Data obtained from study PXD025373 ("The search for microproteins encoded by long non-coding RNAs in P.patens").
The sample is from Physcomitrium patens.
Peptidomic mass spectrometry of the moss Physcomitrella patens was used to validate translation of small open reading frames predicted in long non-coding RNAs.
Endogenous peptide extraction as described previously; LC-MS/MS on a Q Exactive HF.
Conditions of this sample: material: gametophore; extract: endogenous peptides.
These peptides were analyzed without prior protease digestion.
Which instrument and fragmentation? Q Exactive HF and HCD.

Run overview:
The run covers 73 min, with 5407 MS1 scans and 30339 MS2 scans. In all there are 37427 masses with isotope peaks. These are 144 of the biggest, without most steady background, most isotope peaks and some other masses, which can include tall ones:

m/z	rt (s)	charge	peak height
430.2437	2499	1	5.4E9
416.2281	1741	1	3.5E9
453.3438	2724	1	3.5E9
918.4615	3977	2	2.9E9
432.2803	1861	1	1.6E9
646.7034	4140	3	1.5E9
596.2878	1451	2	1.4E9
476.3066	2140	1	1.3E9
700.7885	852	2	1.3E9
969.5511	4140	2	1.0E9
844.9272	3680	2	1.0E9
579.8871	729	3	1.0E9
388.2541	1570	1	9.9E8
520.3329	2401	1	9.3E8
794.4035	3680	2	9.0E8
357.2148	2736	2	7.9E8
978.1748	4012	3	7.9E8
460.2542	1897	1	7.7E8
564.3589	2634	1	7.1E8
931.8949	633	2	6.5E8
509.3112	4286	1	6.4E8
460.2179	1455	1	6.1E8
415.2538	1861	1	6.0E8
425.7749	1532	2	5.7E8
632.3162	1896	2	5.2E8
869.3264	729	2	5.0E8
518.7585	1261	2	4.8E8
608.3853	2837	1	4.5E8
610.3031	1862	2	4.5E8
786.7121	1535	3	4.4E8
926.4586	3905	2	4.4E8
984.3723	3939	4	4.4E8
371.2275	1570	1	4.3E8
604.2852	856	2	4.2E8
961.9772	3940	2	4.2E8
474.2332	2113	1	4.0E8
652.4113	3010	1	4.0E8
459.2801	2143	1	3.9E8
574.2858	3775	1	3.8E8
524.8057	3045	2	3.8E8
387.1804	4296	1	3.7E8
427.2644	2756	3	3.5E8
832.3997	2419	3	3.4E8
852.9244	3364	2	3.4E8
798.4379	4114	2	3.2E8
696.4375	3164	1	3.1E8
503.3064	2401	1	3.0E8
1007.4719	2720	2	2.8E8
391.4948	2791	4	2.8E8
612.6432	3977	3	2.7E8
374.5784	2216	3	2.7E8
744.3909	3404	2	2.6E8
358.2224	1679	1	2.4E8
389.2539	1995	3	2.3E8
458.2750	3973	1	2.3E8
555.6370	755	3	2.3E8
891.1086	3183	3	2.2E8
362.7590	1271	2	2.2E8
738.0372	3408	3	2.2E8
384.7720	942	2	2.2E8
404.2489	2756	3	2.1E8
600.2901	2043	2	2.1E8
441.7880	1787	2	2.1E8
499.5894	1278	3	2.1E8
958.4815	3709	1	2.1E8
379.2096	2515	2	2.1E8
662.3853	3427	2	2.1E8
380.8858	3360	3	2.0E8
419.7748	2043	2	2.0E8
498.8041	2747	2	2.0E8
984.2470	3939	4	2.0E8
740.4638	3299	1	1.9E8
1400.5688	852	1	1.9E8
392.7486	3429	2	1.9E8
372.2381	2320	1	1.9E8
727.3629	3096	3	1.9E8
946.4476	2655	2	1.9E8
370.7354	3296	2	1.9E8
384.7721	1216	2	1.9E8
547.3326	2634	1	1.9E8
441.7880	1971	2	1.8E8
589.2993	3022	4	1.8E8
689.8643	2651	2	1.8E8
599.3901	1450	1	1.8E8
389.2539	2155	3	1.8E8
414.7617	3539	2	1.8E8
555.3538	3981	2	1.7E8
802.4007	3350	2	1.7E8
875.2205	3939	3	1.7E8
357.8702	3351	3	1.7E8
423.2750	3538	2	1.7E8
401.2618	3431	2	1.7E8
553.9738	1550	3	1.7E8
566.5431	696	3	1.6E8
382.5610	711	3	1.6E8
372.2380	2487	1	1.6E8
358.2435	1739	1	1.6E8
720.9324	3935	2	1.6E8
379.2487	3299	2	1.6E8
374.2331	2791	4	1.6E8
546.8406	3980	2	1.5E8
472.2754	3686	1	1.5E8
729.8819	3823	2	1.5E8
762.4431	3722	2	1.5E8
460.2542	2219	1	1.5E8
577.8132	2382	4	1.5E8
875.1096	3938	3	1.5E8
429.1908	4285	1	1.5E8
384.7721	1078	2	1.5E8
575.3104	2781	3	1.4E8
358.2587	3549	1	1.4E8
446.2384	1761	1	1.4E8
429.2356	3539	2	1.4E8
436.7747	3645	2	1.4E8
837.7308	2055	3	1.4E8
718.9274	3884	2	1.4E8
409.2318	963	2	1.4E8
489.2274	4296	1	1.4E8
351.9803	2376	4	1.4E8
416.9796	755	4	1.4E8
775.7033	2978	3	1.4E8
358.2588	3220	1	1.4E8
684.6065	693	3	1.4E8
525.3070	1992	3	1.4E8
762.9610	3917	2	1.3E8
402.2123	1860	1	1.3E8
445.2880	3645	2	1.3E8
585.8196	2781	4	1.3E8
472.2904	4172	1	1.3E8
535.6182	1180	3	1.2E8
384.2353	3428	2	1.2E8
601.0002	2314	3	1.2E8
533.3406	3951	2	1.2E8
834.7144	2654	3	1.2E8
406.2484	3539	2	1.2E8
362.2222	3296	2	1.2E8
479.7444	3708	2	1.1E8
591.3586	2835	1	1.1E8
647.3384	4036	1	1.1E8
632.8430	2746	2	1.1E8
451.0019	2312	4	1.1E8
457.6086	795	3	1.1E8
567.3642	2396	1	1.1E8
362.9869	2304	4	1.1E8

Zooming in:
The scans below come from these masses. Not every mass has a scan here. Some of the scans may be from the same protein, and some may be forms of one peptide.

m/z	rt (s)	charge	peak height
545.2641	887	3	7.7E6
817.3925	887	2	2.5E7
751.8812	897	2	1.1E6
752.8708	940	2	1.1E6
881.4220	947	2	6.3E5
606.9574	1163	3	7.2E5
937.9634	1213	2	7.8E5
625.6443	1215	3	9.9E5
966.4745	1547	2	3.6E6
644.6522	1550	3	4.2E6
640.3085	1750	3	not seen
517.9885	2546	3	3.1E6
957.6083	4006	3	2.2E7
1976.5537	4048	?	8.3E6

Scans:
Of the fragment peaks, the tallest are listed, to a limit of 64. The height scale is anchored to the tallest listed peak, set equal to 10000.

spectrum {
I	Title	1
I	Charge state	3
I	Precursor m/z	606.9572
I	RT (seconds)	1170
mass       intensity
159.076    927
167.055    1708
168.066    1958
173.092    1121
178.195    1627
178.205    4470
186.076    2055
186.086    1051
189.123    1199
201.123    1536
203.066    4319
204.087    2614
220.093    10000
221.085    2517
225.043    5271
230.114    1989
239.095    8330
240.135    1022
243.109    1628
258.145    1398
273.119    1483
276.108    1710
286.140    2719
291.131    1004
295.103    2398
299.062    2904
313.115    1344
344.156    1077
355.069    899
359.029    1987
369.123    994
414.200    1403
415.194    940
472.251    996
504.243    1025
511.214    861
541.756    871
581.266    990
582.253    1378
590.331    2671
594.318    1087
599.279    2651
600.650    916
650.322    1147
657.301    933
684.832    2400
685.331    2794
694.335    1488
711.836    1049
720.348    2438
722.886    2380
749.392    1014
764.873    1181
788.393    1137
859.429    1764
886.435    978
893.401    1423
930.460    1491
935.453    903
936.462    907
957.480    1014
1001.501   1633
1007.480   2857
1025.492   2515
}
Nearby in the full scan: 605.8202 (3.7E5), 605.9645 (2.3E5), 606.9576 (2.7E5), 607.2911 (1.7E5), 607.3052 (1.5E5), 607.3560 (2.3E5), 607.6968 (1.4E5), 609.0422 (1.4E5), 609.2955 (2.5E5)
Matched peaks: y(2) 220.09 | y(2)-NH3 203.07 | b(15)-H2O 2+ iso1 685.33 | b(3) 286.14 | b(6) 599.28 | b(16)-H2O 2+ 720.35 | b(15)-H2O 2+ 684.83 | int SAA 230.11 | int NAG 243.11 | y(16)-H2O 2+ 694.34 | y(3)-H2O 273.12 | b(4) 414.20 | a(3) 258.15 | b(6)-NH3 582.25 | b(17) 2+ 764.87 | b(14) 2+ 650.32 | y(4)-H2O 344.16 | y(11)-H2O 957.48 | y(3) 291.13 | b(6)-H2O 581.27 | y(10)-H2O 886.44 | y(5)-H2O 415.19 | b(5)-NH3 511.21
Possible sequences:
1) DGLQNAGSTAKQAGSAAASN [0.90]
From: Uncharacterized protein (LOC112272658, A0A2K1IX92)

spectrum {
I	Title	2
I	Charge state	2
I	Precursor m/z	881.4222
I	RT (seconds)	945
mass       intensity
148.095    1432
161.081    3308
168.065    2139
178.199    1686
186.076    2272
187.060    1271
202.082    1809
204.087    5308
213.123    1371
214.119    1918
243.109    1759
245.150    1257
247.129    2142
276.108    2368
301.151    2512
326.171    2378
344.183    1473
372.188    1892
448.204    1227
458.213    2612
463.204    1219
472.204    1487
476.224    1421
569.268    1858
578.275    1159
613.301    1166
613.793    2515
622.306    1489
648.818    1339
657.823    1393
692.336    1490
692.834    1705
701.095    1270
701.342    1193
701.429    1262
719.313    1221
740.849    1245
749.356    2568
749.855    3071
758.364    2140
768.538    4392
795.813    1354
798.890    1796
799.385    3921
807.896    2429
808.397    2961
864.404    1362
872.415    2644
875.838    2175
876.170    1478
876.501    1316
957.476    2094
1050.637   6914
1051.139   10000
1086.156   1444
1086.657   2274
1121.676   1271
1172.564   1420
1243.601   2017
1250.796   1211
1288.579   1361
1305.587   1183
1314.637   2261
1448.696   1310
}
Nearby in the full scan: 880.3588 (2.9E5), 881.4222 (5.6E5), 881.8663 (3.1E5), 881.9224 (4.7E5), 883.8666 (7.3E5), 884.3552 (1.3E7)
Matched peaks: b(18)-NH3 2+ 799.39 | b(17)-NH3 2+ 749.86 | b(18) 2+ iso1 808.40 | p-H2O 2+ 872.42 | b(17)-H2O 2+ 749.36 | b(14)-NH3 2+ 613.79 | int SNV 301.15 | b(18) 2+ 807.90 | b(15) 1314.64 | y(2) 247.13 | b(10) 957.48 | b(14) 1243.60 | int AAA 214.12 | int ASNV 372.19 | b(18)-H2O 2+ 798.89 | b(2) 243.11 | b(16)-H2O 2+ iso1 692.83 | b(16)-H2O 2+ 692.34 | b(14) 2+ 622.31 | b(13) 1172.56 | b(15) 2+ 657.82 | b(15)-H2O 2+ 648.82 | y(16) 1448.70 | y(4) 448.20 | b(16) 2+ 701.34 | b(14)-H2O 2+ 613.30 | b(13)-NH3 2+ 578.28
Possible sequences:
1) QNAGSTAKQAGSAAASNVE [0.98]
From: Uncharacterized protein (LOC112272658, A0A2K1IX92)

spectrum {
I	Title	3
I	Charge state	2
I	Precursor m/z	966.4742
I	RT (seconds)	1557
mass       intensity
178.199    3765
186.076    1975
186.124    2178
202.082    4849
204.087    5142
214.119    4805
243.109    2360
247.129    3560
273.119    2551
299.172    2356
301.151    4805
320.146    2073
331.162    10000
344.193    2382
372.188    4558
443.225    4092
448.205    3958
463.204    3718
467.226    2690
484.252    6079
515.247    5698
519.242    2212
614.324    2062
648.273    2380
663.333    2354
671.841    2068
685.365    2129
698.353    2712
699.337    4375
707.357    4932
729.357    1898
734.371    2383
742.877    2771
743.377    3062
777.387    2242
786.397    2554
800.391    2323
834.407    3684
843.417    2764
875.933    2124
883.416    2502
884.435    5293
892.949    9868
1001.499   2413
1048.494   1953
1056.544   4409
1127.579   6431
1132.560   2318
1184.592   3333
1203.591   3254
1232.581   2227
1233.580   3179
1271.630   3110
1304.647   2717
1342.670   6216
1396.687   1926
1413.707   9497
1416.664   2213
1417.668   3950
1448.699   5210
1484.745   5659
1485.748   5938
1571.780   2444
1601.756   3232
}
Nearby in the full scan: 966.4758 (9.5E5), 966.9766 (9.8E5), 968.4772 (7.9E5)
Compared with scan 2, the neutral mass is about 170.10 Da heavier. The peaks in common include that scan's y(2), y(4) and y(16). Moved by the same mass, divided by the ion's charge: that scan's b(10) to 1127.58 (b(12) here), b(13) to 1342.67 (b(15) here), b(14) to 1413.71 (b(16) here), b(14) 2+ to 707.36 (b(16) 2+ here), b(15) to 1484.75 (b(17) here).
Matched peaks: b(20) 2+ 892.95 | b(16) 1413.71 | b(12) 1127.58 | b(15) 1342.67 | b(5) 484.25 | b(17) iso1 1485.75 | b(17) 1484.75 | b(20)-NH3 2+ 884.44 | y(16) 1448.70 | b(16) 2+ 707.36 | int SN 202.08 | int NV 214.12 | int SNV 301.15 | int ASNV 372.19 | b(11) 1056.54 | y(4) 448.21 | b(19)-H2O 2+ 834.41 | y(2) 247.13 | y(13) 1203.59 | b(14) 1271.63 | b(17) 2+ iso1 743.38 | b(17) 2+ 742.88 | b(19) 2+ 843.42 | y(14) 1304.65 | b(16)-H2O 2+ 698.35 | b(5)-NH3 467.23 | b(18) 2+ 786.40 | int ASN 273.12 | b(18) 1571.78 | int QN 243.11 | b(3) 299.17 | b(9) 800.39 | y(12) 1132.56 | b(18)-H2O 2+ 777.39 | y(5) 519.24 | int NV-CO 186.12 | b(15) 2+ 671.84 | b(16)-NH3 1396.69 | b(8) 729.36
Possible sequences:
1) GLQNAGSTAKQAGSAAASNVE [0.99]
From: Uncharacterized protein (LOC112272658, A0A2K1IX92)
Likely also present: SPAPPSPPTSEPSPSPSPSQ/2 at m/z 965.95, with y(3) 331.16 | y(5) 515.25 | y(9) 883.42 | b(11) 1048.49 | b(13) 1232.58 | b(15) 1416.66

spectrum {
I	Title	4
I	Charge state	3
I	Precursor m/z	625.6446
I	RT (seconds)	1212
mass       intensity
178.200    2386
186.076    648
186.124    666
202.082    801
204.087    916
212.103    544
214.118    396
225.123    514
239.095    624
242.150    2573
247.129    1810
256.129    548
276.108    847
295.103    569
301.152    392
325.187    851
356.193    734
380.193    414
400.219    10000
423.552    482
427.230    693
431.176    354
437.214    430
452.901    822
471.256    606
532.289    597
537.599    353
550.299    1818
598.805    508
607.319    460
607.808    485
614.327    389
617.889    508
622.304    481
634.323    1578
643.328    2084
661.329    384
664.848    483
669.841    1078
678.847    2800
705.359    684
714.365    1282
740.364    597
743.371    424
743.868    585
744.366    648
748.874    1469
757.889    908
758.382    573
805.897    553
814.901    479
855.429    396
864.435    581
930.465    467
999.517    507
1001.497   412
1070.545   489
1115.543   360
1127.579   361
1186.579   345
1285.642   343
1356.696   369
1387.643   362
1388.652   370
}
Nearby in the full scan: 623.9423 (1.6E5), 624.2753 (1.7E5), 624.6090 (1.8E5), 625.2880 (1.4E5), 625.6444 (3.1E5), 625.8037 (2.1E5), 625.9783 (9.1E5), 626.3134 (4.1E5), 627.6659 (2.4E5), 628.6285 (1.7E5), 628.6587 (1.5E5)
Relative to scan 3, the neutral mass is about 57.02 Da lighter. Shared peaks include that scan's y(2). Shifted by that mass: scan 3's b(3) to 242.15 (b(2) here), b(5) to 427.23 (b(4) here), b(9) to 743.37 (b(8) here), b(11) to 999.52 (b(10) here), b(15) to 1285.64 (b(14) here).
Matched peaks: b(15) 2+ 678.85 | b(2) 242.15 | b(14) 2+ 643.33 | y(2) 247.13 | b(14)-H2O 2+ 634.32 | b(17)-H2O 2+ 748.87 | b(16) 2+ 714.37 | b(15)-H2O 2+ 669.84 | b(17) 2+ 757.89 | int SN 202.08 | b(3) 356.19 | b(4) 427.23 | b(16)-H2O 2+ 705.36 | int NV-CO 186.12 | b(19) 2+ 864.44 | b(18)-H2O 2+ 805.90 | b(2)-NH3 225.12 | b(13)-H2O 2+ 598.81 | b(10) 999.52 | b(13) 2+ 607.81 | b(18) 2+ 814.90 | b(8) 743.37 | int NV 214.12 | b(19)-H2O 2+ 855.43 | int SNV 301.15 | b(15) 1356.70 | b(12) 1127.58 | y(12)-NH3 1115.54 | y(4)-NH3 431.18 | y(13)-NH3 1186.58 | b(14) 1285.64
Possible sequences:
1) LQNAGSTAKQAGSAAASNVE [0.99]
From: Uncharacterized protein (LOC112272658, A0A2K1IX92)

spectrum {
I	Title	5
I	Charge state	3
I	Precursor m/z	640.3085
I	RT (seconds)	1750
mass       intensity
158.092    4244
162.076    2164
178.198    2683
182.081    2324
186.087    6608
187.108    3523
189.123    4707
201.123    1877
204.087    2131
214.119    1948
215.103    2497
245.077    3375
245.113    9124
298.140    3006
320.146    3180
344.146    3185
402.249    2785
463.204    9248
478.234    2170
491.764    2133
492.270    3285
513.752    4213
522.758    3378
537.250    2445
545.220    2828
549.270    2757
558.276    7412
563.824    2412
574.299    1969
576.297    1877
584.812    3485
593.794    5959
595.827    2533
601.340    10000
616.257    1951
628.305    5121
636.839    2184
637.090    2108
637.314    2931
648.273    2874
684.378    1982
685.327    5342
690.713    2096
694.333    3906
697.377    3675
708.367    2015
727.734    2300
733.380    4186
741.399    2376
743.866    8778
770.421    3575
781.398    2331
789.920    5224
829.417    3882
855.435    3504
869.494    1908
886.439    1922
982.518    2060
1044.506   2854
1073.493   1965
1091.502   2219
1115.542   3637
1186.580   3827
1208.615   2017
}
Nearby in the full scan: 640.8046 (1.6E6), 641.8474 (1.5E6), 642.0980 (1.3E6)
Matched peaks: b(17) 2+ 743.87 | b(13) 2+ 558.28 | b(2) 186.09 | b(14) 2+ 593.79 | b(16)-H2O 2+ 685.33 | y(2) 189.12 | a(2) 158.09 | b(12)-H2O 2+ 513.75 | b(16) 2+ 694.33 | b(9) 829.42 | b(14) 1186.58 | b(13) 1115.54 | b(12) 2+ 522.76 | int VED 344.15 | b(15) 2+ 637.31 | b(12) 1044.51 | b(13)-H2O 2+ 549.27 | b(11)-H2O 2+ 478.23 | int AAA 214.12 | b(10) 886.44
Possible sequences:
1) NAGSTAKQAGSAAASNVEDVA [0.99]
From: Uncharacterized protein (LOC112272658, A0A2K1IX92)

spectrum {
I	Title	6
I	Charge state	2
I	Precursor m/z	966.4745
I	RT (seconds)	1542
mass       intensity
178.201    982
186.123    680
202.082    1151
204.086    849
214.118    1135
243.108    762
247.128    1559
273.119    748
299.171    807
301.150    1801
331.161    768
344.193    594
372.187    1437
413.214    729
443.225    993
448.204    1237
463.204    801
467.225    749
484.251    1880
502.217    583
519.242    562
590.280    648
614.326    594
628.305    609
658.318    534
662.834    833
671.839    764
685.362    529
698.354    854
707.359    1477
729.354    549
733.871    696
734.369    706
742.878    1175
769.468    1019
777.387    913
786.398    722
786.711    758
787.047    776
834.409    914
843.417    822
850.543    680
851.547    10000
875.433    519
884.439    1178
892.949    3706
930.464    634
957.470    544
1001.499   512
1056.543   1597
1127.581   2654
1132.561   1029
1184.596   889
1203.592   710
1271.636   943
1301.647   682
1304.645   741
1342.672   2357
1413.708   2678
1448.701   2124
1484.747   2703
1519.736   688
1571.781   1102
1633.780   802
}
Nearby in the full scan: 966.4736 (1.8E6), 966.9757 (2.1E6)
The same precursor as scan 3 and at about the same time. Recurring here: scan 3's b(20) 2+, y(2), y(4), y(5), y(12), y(13), y(14) and y(16).
Matched peaks: b(20) 2+ 892.95 | b(17) 1484.75 | b(16) 1413.71 | b(12) 1127.58 | b(15) 1342.67 | y(16) 1448.70 | b(5) 484.25 | int SNV 301.15 | b(11) 1056.54 | y(2) 247.13 | b(16) 2+ 707.36 | int ASNV 372.19 | y(4) 448.20 | b(20)-NH3 2+ 884.44 | b(17) 2+ 742.88 | int SN 202.08 | int NV 214.12 | b(18) 1571.78 | y(12) 1132.56 | b(14) 1271.64 | b(19)-H2O 2+ 834.41 | b(18)-H2O 2+ 777.39 | b(13) 1184.60 | b(16)-H2O 2+ 698.35 | b(15)-H2O 2+ 662.83 | b(19) 2+ 843.42 | b(3) 299.17 | y(18) 1633.78 | b(15) 2+ 671.84 | int QN 243.11 | b(5)-NH3 467.23 | int ASN 273.12 | y(14) 1304.65 | b(4) 413.21 | b(18) 2+ 786.40 | y(13) 1203.59 | b(17)-NH3 2+ 734.37 | b(17)-H2O 2+ 733.87 | y(17) 1519.74 | int NV-CO 186.12 | y(6) 590.28 | b(7) 628.31 | y(5)-NH3 502.22 | y(5) 519.24 | b(8) 729.35 | p-H2O 2+ 957.47
Possible sequences:
1) GLQNAGSTAKQAGSAAASNVE [0.99]
From: Uncharacterized protein (LOC112272658, A0A2K1IX92)

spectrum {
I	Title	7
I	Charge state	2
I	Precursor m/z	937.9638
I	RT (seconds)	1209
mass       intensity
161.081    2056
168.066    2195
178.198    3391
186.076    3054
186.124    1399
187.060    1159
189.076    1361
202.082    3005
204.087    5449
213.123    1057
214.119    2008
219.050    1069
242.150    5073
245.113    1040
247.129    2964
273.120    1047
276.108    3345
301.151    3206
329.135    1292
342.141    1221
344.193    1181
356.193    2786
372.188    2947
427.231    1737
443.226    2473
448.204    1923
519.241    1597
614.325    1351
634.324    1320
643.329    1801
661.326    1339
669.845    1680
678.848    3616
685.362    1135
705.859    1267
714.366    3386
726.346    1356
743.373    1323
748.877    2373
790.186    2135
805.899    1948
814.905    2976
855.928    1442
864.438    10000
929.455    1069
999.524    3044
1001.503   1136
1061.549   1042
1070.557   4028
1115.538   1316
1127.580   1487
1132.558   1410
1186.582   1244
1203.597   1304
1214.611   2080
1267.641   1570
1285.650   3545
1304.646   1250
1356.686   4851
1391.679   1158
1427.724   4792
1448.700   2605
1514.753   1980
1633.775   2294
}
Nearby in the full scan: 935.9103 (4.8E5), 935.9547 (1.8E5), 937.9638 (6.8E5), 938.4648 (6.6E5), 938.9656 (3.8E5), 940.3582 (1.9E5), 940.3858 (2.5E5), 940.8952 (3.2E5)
The same neutral mass as scan 4, at another charge and at about the same time. The peaks in common include that scan's b(14), b(14) 2+, b(15), b(15) 2+, b(16) 2+, b(18) 2+, b(19) 2+ and y(2).
Matched peaks: b(19) 2+ 864.44 | b(2) 242.15 | b(15) 1356.69 | b(16) 1427.72 | b(11) 1070.56 | b(15) 2+ 678.85 | b(14) 1285.65 | b(16) 2+ 714.37 | int SNV 301.15 | b(10) 999.52 | int SN 202.08 | b(18) 2+ 814.91 | y(2) 247.13 | int ASNV 372.19 | b(3) 356.19 | y(16) 1448.70 | b(17)-H2O 2+ 748.88 | y(18) 1633.78 | b(13) 1214.61 | int NV 214.12 | b(17) 1514.75 | b(18)-H2O 2+ 805.90 | y(4) 448.20 | b(14) 2+ 643.33 | b(4) 427.23 | b(15)-H2O 2+ 669.85 | y(5) 519.24 | b(14)-H2O 1267.64 | b(12) 1127.58 | b(19)-NH3 2+ 855.93 | y(12) 1132.56 | int NV-CO 186.12 | b(8)-NH3 726.35 | b(8) 743.37 | b(14)-H2O 2+ 634.32 | y(12)-NH3 1115.54 | y(13) 1203.60 | b(16)-NH3 2+ 705.86 | y(14) 1304.65 | y(15) 1391.68 | p-NH3 2+ 929.46 | int ASN 273.12
Possible sequences:
1) LQNAGSTAKQAGSAAASNVE [0.99]
From: Uncharacterized protein (LOC112272658, A0A2K1IX92)

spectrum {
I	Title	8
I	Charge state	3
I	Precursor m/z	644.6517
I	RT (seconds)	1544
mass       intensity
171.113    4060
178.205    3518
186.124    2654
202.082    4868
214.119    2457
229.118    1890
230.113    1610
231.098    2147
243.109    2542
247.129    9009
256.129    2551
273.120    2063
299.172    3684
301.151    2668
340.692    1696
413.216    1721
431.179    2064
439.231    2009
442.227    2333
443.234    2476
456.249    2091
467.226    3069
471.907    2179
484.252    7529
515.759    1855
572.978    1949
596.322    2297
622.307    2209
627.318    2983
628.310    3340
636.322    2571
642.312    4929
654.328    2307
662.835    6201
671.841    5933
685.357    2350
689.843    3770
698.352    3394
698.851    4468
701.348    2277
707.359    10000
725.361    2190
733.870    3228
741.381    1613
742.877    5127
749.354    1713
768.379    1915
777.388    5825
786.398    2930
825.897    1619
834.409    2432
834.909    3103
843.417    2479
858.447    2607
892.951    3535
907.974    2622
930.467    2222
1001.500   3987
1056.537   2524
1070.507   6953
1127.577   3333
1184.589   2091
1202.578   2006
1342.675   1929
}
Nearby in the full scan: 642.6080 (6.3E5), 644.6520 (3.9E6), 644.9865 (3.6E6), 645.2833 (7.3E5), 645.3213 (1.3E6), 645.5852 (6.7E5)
The same neutral mass as scan 3, in a different charge state and at about the same time. Recurring here: that scan's b(15), b(15) 2+, b(16) 2+, b(17) 2+, b(18) 2+, b(19) 2+, b(20) 2+ and y(2).
Matched peaks: b(16) 2+ 707.36 | y(2) 247.13 | b(5) 484.25 | b(15)-H2O 2+ 662.84 | b(15) 2+ 671.84 | b(18)-H2O 2+ 777.39 | b(17) 2+ 742.88 | int SN 202.08 | b(16)-NH3 2+ 698.85 | b(2) 171.11 | b(3) 299.17 | b(20) 2+ 892.95 | b(16)-H2O 2+ 698.35 | b(7) 628.31 | b(12) 1127.58 | b(17)-H2O 2+ 733.87 | b(19)-NH3 2+ 834.91 | b(5)-NH3 467.23 | b(14)-H2O 2+ 627.32 | b(18) 2+ 786.40 | int SNV 301.15 | int NV-CO 186.12 | b(14) 2+ 636.32 | int QN 243.11 | b(11) 1056.54 | b(19) 2+ 843.42 | int NV 214.12 | b(19)-H2O 2+ 834.41 | y(4)-NH3 431.18 | int ASN 273.12 | b(15) 1342.68 | y(2)-H2O 229.12 | b(4) 413.22 | int SAA 230.11
Possible sequences:
1) GLQNAGSTAKQAGSAAASNVE [0.99]
From: Uncharacterized protein (LOC112272658, A0A2K1IX92)

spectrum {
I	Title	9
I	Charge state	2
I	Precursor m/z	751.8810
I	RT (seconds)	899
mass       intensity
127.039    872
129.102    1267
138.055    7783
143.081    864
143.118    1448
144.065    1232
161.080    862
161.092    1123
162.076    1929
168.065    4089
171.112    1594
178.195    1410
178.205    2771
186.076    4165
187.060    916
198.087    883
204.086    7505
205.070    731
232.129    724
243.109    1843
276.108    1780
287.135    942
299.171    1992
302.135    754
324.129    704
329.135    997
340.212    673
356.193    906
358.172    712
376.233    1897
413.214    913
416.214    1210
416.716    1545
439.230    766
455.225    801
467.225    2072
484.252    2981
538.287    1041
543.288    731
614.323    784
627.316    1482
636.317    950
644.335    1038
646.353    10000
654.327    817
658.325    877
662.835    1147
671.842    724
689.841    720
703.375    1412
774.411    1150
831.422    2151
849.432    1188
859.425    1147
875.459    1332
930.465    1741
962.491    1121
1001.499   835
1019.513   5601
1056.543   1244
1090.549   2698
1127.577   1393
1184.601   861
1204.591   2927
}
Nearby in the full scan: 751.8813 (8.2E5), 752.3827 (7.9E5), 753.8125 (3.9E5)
Against scan 8, the neutral mass is about 429.19 Da lighter. The peaks in common include that scan's b(2), b(3), b(4), b(5), b(11), b(12), b(14) 2+ and b(15) 2+.
Matched peaks: y(12) 1019.51 | b(5) 484.25 | y(14) 1204.59 | y(13) 1090.55 | b(5)-NH3 467.23 | b(3) 299.17 | int NAG 243.11 | b(2) 171.11 | b(14)-H2O 2+ 627.32 | a(2) 143.12 | y(8) 703.38 | b(12) 1127.58 | y(10) 875.46 | b(11) 1056.54 | y(9) 774.41 | b(15)-H2O 2+ 662.84 | y(2) 161.09 | y(11) 962.49 | b(14) 2+ 636.32 | int AGSA 287.14 | b(4) 413.21 | int LQN 356.19 | y(2)-H2O 143.08 | b(13) 1184.60 | y(12)-H2O 1001.50 | b(15) 2+ 671.84 | y(3) 232.13 | y(5)-H2O 358.17
Possible sequences:
1) GLQNAGSTAKQAGSAAA [0.99]
From: Uncharacterized protein (LOC112272658, A0A2K1IX92)

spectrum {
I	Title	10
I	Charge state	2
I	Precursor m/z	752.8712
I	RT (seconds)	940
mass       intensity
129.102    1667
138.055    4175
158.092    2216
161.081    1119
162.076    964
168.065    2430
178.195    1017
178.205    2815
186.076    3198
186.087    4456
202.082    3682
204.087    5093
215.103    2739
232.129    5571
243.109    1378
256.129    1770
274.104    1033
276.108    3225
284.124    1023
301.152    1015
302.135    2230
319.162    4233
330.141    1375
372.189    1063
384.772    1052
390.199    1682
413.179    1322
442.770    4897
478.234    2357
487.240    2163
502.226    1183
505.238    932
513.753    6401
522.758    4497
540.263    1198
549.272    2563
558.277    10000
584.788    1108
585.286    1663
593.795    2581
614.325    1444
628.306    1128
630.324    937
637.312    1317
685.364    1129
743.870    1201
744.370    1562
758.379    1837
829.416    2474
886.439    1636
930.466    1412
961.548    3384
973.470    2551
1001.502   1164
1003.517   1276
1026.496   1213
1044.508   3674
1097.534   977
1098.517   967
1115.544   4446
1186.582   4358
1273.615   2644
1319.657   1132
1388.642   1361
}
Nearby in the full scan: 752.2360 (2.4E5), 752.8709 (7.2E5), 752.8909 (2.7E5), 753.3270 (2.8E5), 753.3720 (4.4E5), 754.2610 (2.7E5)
Relative to scan 5, the neutral mass is about 414.18 Da lighter. The peaks in common include scan 5's b(10), b(12), b(12) 2+, b(13), b(13) 2+, b(14), b(14) 2+ and b(15) 2+. Shifted by that mass, divided by the ion's charge: scan 5's b(16) 2+ to 487.24 (b(11) 2+ here).
Matched peaks: b(13) 2+ 558.28 | b(12)-H2O 2+ 513.75 | y(2) 232.13 | b(12) 2+ 522.76 | b(2) 186.09 | b(13) 1115.54 | b(14) 1186.58 | y(3) 319.16 | int SN 202.08 | b(12) 1044.51 | y(2)-NH3 215.10 | b(15) 1273.62 | b(14) 2+ 593.80 | b(13)-H2O 2+ 549.27 | b(11) 973.47 | b(9) 829.42 | b(11)-H2O 2+ 478.23 | y(3)-NH3 302.14 | a(2) 158.09 | b(11) 2+ 487.24 | b(8) 758.38 | y(4) 390.20 | b(14)-NH3 2+ 585.29 | b(10) 886.44 | p-H2O 2+ iso1 744.37 | b(3) 243.11 | b(4) 330.14 | b(5)-H2O 413.18 | b(15) 2+ 637.31 | y(11) 1003.52 | b(12)-H2O 1026.50 | p-H2O 2+ 743.87 | b(6) 502.23 | y(15) 1319.66 | b(15)-H2O 2+ 628.31 | b(14)-H2O 2+ 584.79 | y(4)-H2O 372.19 | y(3)-H2O 301.15 | b(13)-H2O 1097.53 | b(13)-NH3 1098.52 | b(7) 630.32
Possible sequences:
1) NAGSTAKQAGSAAASNV [0.99]
From: Uncharacterized protein (LOC112272658, A0A2K1IX92)

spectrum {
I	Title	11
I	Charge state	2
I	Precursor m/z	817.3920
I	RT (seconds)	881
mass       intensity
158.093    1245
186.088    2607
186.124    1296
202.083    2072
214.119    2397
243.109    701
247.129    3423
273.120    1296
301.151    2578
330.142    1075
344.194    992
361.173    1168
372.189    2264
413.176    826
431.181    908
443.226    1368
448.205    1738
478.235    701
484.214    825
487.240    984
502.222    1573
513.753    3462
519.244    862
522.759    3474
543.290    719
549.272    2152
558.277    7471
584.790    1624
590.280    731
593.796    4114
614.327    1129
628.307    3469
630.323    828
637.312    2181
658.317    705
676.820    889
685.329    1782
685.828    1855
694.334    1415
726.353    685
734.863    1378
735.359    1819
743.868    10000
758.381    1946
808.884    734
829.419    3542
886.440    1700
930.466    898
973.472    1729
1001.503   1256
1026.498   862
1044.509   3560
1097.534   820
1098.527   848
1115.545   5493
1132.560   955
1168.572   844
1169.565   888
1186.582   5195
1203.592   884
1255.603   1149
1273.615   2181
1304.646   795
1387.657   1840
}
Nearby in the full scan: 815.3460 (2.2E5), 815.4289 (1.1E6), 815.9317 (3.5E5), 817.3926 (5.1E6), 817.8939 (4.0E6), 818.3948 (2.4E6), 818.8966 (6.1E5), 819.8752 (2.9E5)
Relative to scan 2, the neutral mass is about 128.06 Da lighter. Recurring here: scan 2's y(2) and y(4). Moved by the same mass, divided by the ion's charge: scan 2's b(10) to 829.42 (b(9) here), b(13) to 1044.51 (b(12) here), b(14) to 1115.55 (b(13) here), b(14) 2+ to 558.28 (b(13) 2+ here), b(15) to 1186.58 (b(14) here).
Matched peaks: b(17) 2+ 743.87 | b(13) 2+ 558.28 | b(13) 1115.55 | b(14) 1186.58 | b(14) 2+ 593.80 | b(12) 1044.51 | b(9) 829.42 | b(12) 2+ 522.76 | b(15)-H2O 2+ 628.31 | b(12)-H2O 2+ 513.75 | y(2) 247.13 | b(2) 186.09 | int SNV 301.15 | int NV 214.12 | int ASNV 372.19 | b(15) 2+ 637.31 | b(15) 1273.62 | b(13)-H2O 2+ 549.27 | int SN 202.08 | b(8) 758.38 | b(16)-H2O 2+ iso1 685.83 | b(16) 1387.66 | b(17)-NH3 2+ 735.36 | b(16)-H2O 2+ 685.33 | y(4) 448.21 | b(11) 973.47 | b(10) 886.44 | b(14)-H2O 2+ 584.79 | b(6) 502.22 | b(16) 2+ 694.33 | b(17)-H2O 2+ 734.86 | int NV-CO 186.12 | int ASN 273.12 | a(2) 158.09 | y(3) 361.17 | b(15)-H2O 1255.60 | b(4) 330.14 | b(11) 2+ 487.24 | y(12) 1132.56 | b(14)-NH3 1169.57 | y(13) 1203.59 | y(5) 519.24 | b(12)-H2O 1026.50 | b(13)-NH3 1098.53 | b(14)-H2O 1168.57 | b(7) 630.32 | b(5)-H2O 413.18 | b(6)-H2O 484.21 | b(13)-H2O 1097.53 | y(14) 1304.65 | p-NH3 2+ 808.88 | y(6) 590.28 | b(11)-H2O 2+ 478.24 | b(3) 243.11
Possible sequences:
1) NAGSTAKQAGSAAASNVE [0.99]
From: Uncharacterized protein (LOC112272658, A0A2K1IX92)

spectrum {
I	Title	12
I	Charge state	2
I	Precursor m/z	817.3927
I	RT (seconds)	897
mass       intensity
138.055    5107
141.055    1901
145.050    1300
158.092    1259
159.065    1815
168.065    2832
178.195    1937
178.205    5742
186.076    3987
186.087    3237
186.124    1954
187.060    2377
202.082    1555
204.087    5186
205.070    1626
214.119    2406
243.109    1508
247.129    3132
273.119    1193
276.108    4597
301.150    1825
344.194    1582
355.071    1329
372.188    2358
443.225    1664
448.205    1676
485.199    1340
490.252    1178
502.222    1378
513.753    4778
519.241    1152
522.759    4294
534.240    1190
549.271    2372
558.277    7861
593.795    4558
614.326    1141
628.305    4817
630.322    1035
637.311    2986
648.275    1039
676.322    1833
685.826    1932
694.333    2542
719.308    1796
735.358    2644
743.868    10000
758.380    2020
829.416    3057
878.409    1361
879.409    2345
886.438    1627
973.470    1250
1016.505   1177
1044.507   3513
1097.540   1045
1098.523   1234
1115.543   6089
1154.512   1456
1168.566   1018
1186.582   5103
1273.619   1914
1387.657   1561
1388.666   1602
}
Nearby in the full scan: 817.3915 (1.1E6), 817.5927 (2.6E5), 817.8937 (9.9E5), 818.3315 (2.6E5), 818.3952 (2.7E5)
Same precursor as scan 11 and at about the same time. The peaks in common include scan 11's b(15), b(15) 2+, b(16), b(16) 2+, b(17) 2+, y(2), y(4) and y(5).
Matched peaks: b(17) 2+ 743.87 | b(13) 2+ 558.28 | b(13) 1115.54 | b(14) 1186.58 | b(15)-H2O 2+ 628.31 | b(12)-H2O 2+ 513.75 | b(14) 2+ 593.80 | b(12) 2+ 522.76 | b(12) 1044.51 | b(2) 186.09 | y(2) 247.13 | b(9) 829.42 | b(15) 2+ 637.31 | b(17)-NH3 2+ 735.36 | b(16) 2+ 694.33 | int NV 214.12 | b(13)-H2O 2+ 549.27 | int ASNV 372.19 | b(8) 758.38 | int NV-CO 186.12 | b(16)-NH3 2+ 685.83 | b(15) 1273.62 | int SNV 301.15 | y(4) 448.21 | b(10) 886.44 | b(16) iso1 1388.67 | b(16) 1387.66 | int SN 202.08 | b(3) 243.11 | b(6) 502.22 | b(6)-NH3 485.20 | a(2) 158.09 | b(11) 973.47 | b(13)-NH3 1098.52 | int ASN 273.12 | y(5) 519.24 | b(13)-H2O 1097.54 | b(7) 630.32 | b(14)-H2O 1168.57
Possible sequences:
1) NAGSTAKQAGSAAASNVE [0.99]
From: Uncharacterized protein (LOC112272658, A0A2K1IX92)

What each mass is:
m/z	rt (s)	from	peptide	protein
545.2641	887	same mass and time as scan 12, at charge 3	NAGSTAKQAGSAAASNVE	Uncharacterized protein (A0A2K1IX92)
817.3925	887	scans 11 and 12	NAGSTAKQAGSAAASNVE	Uncharacterized protein (A0A2K1IX92)
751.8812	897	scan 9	GLQNAGSTAKQAGSAAA	Uncharacterized protein (A0A2K1IX92)
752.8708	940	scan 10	NAGSTAKQAGSAAASNV	Uncharacterized protein (A0A2K1IX92)
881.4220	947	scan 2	QNAGSTAKQAGSAAASNVE	Uncharacterized protein (A0A2K1IX92)
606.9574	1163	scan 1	DGLQNAGSTAKQAGSAAASN	Uncharacterized protein (A0A2K1IX92)
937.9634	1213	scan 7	LQNAGSTAKQAGSAAASNVE	Uncharacterized protein (A0A2K1IX92)
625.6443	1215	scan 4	LQNAGSTAKQAGSAAASNVE	Uncharacterized protein (A0A2K1IX92)
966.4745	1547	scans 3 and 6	GLQNAGSTAKQAGSAAASNVE	Uncharacterized protein (A0A2K1IX92)
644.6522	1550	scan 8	GLQNAGSTAKQAGSAAASNVE	Uncharacterized protein (A0A2K1IX92)
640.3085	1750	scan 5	NAGSTAKQAGSAAASNVEDVA	Uncharacterized protein (A0A2K1IX92)
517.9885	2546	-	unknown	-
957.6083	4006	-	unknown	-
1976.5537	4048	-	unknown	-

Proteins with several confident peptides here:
- Scans 1, 2, 3, 4, 5, 6, 7, 8, 9, 10, 11 and 12: 8 peptides of Uncharacterized protein (LOC112272658, A0A2K1IX92). These scans cover residues 129-153 of its 278 residues.